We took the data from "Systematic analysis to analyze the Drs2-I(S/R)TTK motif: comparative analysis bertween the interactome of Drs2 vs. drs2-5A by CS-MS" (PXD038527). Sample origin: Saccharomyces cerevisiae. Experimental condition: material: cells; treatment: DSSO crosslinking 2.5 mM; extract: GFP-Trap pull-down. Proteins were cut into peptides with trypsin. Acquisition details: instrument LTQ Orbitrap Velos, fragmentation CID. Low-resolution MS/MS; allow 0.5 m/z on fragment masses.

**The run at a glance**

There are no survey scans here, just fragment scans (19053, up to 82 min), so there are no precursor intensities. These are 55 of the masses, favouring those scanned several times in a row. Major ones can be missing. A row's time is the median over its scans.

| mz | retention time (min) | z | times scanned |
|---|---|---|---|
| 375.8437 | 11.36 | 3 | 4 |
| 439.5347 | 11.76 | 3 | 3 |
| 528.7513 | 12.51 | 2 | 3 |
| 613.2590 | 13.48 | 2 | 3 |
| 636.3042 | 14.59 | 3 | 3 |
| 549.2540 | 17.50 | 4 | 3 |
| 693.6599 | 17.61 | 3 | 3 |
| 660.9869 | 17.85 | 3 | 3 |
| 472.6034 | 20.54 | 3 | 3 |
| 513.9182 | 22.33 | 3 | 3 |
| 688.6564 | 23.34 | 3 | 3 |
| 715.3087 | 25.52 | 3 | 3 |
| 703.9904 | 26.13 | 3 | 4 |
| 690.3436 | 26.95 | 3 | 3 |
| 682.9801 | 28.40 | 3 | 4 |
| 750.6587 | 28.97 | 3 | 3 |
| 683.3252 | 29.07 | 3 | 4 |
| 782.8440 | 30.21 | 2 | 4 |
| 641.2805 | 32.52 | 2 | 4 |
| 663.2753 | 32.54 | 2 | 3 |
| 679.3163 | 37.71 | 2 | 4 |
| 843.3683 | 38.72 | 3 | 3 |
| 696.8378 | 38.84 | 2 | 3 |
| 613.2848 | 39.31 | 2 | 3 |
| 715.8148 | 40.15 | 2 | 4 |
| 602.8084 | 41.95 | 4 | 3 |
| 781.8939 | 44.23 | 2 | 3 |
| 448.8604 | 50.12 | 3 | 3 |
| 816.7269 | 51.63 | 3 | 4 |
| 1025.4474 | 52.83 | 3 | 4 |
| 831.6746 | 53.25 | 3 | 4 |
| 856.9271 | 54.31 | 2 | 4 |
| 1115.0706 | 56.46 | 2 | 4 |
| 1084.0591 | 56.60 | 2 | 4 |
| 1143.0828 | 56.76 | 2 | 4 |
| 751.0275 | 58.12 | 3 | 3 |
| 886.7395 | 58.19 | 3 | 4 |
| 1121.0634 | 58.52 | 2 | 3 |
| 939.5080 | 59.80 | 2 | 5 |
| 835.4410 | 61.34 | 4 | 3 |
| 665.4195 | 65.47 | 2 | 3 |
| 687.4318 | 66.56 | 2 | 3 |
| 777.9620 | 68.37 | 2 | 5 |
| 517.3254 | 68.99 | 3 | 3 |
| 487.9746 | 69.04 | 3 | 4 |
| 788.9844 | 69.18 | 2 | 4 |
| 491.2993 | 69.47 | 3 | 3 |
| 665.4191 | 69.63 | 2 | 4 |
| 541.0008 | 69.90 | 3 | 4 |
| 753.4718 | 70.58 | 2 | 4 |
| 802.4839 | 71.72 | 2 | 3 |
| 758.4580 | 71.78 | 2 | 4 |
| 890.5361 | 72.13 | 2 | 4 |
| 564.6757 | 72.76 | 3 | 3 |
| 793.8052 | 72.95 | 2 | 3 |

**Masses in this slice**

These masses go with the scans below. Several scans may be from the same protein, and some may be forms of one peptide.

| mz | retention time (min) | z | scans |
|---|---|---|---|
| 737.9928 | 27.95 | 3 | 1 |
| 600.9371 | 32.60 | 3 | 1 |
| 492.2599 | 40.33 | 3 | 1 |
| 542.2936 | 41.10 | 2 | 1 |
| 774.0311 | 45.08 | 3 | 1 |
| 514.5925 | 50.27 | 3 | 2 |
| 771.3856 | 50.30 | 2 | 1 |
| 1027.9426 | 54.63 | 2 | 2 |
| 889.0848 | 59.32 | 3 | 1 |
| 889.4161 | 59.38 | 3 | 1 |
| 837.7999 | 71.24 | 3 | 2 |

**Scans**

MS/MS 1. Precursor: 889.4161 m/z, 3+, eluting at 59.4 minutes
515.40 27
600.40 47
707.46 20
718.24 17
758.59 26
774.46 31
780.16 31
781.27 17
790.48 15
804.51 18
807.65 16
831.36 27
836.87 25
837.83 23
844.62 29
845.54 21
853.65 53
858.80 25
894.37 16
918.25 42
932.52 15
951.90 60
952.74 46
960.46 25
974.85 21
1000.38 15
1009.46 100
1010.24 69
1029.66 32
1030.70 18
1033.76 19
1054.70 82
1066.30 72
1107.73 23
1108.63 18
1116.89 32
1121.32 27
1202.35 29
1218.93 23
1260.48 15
Annotated peaks: {"y5+": 600.40, "y7+": 804.51, "y8+": 932.52, "y9+": 1029.66, "y9++": 515.40, "y14++": 780.16, "y16++": 918.25, "y17++": 974.85, "y19++": 1121.32, "b6+": 718.24, "b7+": 831.36, "b9+": 1107.73, "b22++": 1260.48, "b8+ or b17++": 960.46, "y9+ iso1": 1030.70, "b9+ iso1": 1108.63}
ID: DNPVYEIEFTN(deam)AENPQGFPQDLK
Probability: 40%
Other contenders: DNPVYEIEFTNAEN(deam)PQGFPQDLK (confidence 40%)
The fragments leave the site open.
Protein: Trafficking protein particle complex subunit 20 (TRS20, P38334), if the peptide is right

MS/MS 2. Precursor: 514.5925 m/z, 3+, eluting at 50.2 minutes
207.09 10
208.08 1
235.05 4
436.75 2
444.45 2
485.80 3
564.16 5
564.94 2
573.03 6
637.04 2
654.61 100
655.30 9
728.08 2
Annotated peaks: {"y7++": 444.45, "y9++": 573.03, "y10++": 654.61, "y10+++": 436.75, "y11++": 728.08, "y11+++": 485.80, "b2+": 235.05, "b5+": 655.30, "a2+": 207.09}
ID: SFYQEVHELYVK
Probability: 90%
Protein: Trafficking protein particle complex subunit 20 (TRS20, P38334)

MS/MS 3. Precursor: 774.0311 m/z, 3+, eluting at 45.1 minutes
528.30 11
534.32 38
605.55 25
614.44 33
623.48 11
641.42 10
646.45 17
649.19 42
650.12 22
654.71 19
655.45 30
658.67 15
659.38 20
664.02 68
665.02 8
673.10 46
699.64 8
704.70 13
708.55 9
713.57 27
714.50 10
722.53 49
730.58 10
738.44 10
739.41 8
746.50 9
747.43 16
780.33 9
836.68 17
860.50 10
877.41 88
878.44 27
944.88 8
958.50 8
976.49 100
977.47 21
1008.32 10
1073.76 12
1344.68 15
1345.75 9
Annotated peaks: {"y4+": 534.32, "y5+": 649.19, "y7+": 877.41, "y8+": 976.49, "b12++": 623.48, "b13+": 1344.68, "b13++": 673.10, "b14++": 722.53, "b16++": 836.68, "b19++": 1008.32, "b20++": 1073.76, "y8-H2O+": 958.50, "b12-H2O++": 614.44, "b13-H2O++": 664.02, "b14-H2O++": 713.57, "y5+ iso1": 650.12, "y7+ iso1": 878.44, "y8+ iso1": 977.47, "b13+ iso1": 1345.75}
ID: FVMIHGNSANSSVVIDDNNMR
Probability: 90%
Protein: Trafficking protein particle complex subunit 20 (TRS20, P38334)

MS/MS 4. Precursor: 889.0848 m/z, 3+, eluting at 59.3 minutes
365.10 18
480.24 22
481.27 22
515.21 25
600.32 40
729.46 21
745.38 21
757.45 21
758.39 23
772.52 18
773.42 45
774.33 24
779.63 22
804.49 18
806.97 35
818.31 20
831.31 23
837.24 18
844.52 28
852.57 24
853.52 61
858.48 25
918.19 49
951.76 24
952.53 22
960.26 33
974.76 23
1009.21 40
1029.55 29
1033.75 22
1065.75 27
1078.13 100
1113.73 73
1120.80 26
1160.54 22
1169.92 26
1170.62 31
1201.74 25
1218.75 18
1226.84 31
Annotated peaks: {"y5+": 600.32, "y7+": 804.49, "y9+": 1029.55, "y9++": 515.21, "y13++": 729.46, "y15++": 853.52, "y16++": 918.19, "y17++": 974.76, "y19++": 1120.80, "y20++": 1169.92, "y21++": 1218.75, "b7+": 831.31, "b18++": 1033.75, "y15-H2O++": 844.52, "b15-H2O++": 858.48, "b8+ or b17++": 960.26}
ID: DNPVYEIEFTNAENPQGFPQDLK
Probability: 99%
Protein: Trafficking protein particle complex subunit 20 (TRS20, P38334)

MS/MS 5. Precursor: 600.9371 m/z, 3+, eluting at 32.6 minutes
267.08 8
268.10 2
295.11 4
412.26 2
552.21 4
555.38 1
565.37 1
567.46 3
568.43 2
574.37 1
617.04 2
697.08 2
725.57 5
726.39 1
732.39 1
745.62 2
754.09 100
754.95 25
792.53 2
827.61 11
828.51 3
Annotated peaks: {"y10++": 567.46, "y11++": 617.04, "y12++": 697.08, "y13++": 725.57, "y14++": 754.09, "y15++": 827.61, "b2+": 295.11, "a2+": 267.08}
ID: FFGGC(cam)VSDRDQANEAK
Probability: 99%
Protein: Trafficking protein particle complex III-specific subunit 85 (TRS85, P46944)

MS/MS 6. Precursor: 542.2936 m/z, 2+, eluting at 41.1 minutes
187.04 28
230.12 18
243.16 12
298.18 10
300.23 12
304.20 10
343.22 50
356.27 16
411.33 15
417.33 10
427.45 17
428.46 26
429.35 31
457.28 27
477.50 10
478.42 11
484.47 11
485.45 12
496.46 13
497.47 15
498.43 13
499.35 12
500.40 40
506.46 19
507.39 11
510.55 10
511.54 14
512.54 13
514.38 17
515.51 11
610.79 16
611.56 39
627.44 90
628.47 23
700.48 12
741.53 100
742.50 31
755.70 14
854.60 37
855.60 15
Annotated peaks: {"y2+": 304.20, "y3+": 417.33, "y5+": 627.44, "y6+": 741.53, "y7+": 854.60, "y8++": 485.45, "b2+": 230.12, "b3+": 343.22, "b4+": 457.28, "y5+ iso1": 628.47, "y6+ iso1": 742.50, "y7+ iso1": 855.60}
ID: NDINPLIER
Probability: 99%
Protein: Trafficking protein particle complex III-specific subunit 85 (TRS85, P46944)

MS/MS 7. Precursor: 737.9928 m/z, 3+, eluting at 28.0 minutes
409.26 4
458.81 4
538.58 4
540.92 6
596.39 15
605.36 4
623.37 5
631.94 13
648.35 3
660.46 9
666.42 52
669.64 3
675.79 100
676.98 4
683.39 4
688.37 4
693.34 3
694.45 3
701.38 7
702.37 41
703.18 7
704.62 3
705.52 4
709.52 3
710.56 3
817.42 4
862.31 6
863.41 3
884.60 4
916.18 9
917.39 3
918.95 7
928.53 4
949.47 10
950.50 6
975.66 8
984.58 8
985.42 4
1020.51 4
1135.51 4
Annotated peaks: {"y6+": 660.46, "y9+": 949.47, "y10+": 1020.51, "y11+": 1135.51, "y12++": 648.35, "b6+": 688.37, "b7+": 817.42, "b7++": 409.26, "b8++": 458.81, "b10++": 596.39, "b11++": 631.94, "b16++": 884.60, "b18++": 984.58, "b12-H2O++": 666.42, "y9+ iso1": 950.50}
ID: VGQHEHEVC(cam)DASDSTDSIPK picked at isotope +1
Probability: 99%
Protein: Trafficking protein particle complex III-specific subunit 85 (TRS85, P46944)

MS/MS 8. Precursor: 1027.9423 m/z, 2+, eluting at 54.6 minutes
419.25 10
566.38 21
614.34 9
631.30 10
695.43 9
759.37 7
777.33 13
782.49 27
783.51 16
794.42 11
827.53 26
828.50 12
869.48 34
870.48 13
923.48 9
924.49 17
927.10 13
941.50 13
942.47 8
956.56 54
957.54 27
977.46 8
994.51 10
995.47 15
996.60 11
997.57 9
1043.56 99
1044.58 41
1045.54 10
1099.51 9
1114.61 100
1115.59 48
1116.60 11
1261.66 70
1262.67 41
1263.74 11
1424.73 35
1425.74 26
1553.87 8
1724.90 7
Annotated peaks: {"y3+": 419.25, "y4+": 566.38, "y5+": 695.43, "y6+": 782.49, "y7+": 869.48, "y8+": 956.56, "y9+": 1043.56, "y10+": 1114.61, "y11+": 1261.66, "y12+": 1424.73, "y13+": 1553.87, "y15+": 1724.90, "y16++": 927.10, "b6+": 631.30, "b7+": 794.42, "b8+": 941.50, "b10+": 1099.51, "b6-NH3+": 614.34, "b7-NH3+": 777.33, "b8-H2O+": 923.48, "b8-NH3+": 924.49, "b9-H2O+": 994.51, "b9-NH3+": 995.47, "y6+ iso1": 783.51, "y7+ iso1": 870.48, "b8+ iso1": 942.47, "y8+ iso1": 957.54, "b9-NH3+ iso1": 996.60, "y9+ iso1": 1044.58, "y10+ iso1": 1115.59, "y11+ iso1": 1262.67, "y12+ iso1": 1425.74}
ID: DSQGNEYFASSSSEFLMR
Probability: 99%
Protein: Trafficking protein particle complex III-specific subunit 85 (TRS85, P46944)

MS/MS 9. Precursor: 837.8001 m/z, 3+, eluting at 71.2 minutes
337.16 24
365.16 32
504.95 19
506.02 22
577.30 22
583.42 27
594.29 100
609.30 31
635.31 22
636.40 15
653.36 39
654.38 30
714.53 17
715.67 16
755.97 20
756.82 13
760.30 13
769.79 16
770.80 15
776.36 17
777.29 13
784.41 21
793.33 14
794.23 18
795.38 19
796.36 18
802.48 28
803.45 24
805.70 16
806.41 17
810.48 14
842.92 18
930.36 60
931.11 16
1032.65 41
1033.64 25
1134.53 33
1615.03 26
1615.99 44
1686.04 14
Annotated peaks: none made
ID: no confident match

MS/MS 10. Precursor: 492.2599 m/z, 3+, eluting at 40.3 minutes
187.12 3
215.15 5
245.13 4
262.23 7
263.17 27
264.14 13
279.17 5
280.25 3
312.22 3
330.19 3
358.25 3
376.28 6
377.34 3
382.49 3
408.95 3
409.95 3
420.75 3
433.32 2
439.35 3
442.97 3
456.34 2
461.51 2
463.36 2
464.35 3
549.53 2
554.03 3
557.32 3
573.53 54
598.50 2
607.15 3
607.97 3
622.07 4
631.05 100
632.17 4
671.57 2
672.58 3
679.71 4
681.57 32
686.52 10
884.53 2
Annotated peaks: {"y2+": 262.23, "y10++": 573.53, "y11++": 631.05, "y12++": 681.57, "b2+": 215.15, "b3+": 330.19, "y2-NH3+": 245.13, "b3-H2O+": 312.22, "a2+": 187.12}
ID: ITDPIRSPAFDSR
Probability: 90%
Protein: Trafficking protein particle complex subunit 20 (TRS20, P38334)

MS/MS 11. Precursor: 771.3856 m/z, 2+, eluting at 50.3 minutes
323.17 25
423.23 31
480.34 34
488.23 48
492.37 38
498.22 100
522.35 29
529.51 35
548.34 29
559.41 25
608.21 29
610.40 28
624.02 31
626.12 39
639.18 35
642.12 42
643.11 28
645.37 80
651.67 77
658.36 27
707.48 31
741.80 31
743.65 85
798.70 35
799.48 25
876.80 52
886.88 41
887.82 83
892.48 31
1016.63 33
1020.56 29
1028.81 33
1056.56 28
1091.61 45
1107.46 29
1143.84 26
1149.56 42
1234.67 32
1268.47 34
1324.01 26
Annotated peaks: {"y4+": 522.35, "y5+": 651.67, "y7+": 887.82, "y8+": 1016.63, "b8+": 1020.56}
ID: SFYQEVHELYVK
Probability: 90%
Protein: Trafficking protein particle complex subunit 20 (TRS20, P38334)

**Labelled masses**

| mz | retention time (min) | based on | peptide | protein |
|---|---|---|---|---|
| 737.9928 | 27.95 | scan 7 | VGQHEHEVC(cam)DASDSTDSIPK picked at isotope +1 | TRS85 |
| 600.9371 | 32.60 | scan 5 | FFGGC(cam)VSDRDQANEAK | TRS85 |
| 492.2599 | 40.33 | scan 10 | ITDPIRSPAFDSR | TRS20 |
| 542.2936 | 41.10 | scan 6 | NDINPLIER | TRS85 |
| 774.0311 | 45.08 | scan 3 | FVMIHGNSANSSVVIDDNNMR | TRS20 |
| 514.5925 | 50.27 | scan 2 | SFYQEVHELYVK | TRS20 |
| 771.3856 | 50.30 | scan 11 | SFYQEVHELYVK | TRS20 |
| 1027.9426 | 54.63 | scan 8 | DSQGNEYFASSSSEFLMR | TRS85 |
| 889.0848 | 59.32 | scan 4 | DNPVYEIEFTNAENPQGFPQDLK | TRS20 |
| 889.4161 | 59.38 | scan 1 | DNPVYEIEFTN(deam)AENPQGFPQDLK (only a guess) | TRS20, if the peptide is right |
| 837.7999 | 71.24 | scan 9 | unassigned | - |

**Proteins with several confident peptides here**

- Scans 2, 3, 4, 10 and 11: 4 peptides of Trafficking protein particle complex subunit 20 (TRS20, P38334). These scans cover residues 12-34, 111-143 and 152-164 of its 175 residues. Scan 1 may belong here too.
- Scans 5, 6, 7 and 8: 4 peptides of Trafficking protein particle complex III-specific subunit 85 (TRS85, P46944). These scans cover residues 66-101, 401-418 and 477-485 of its 698 residues.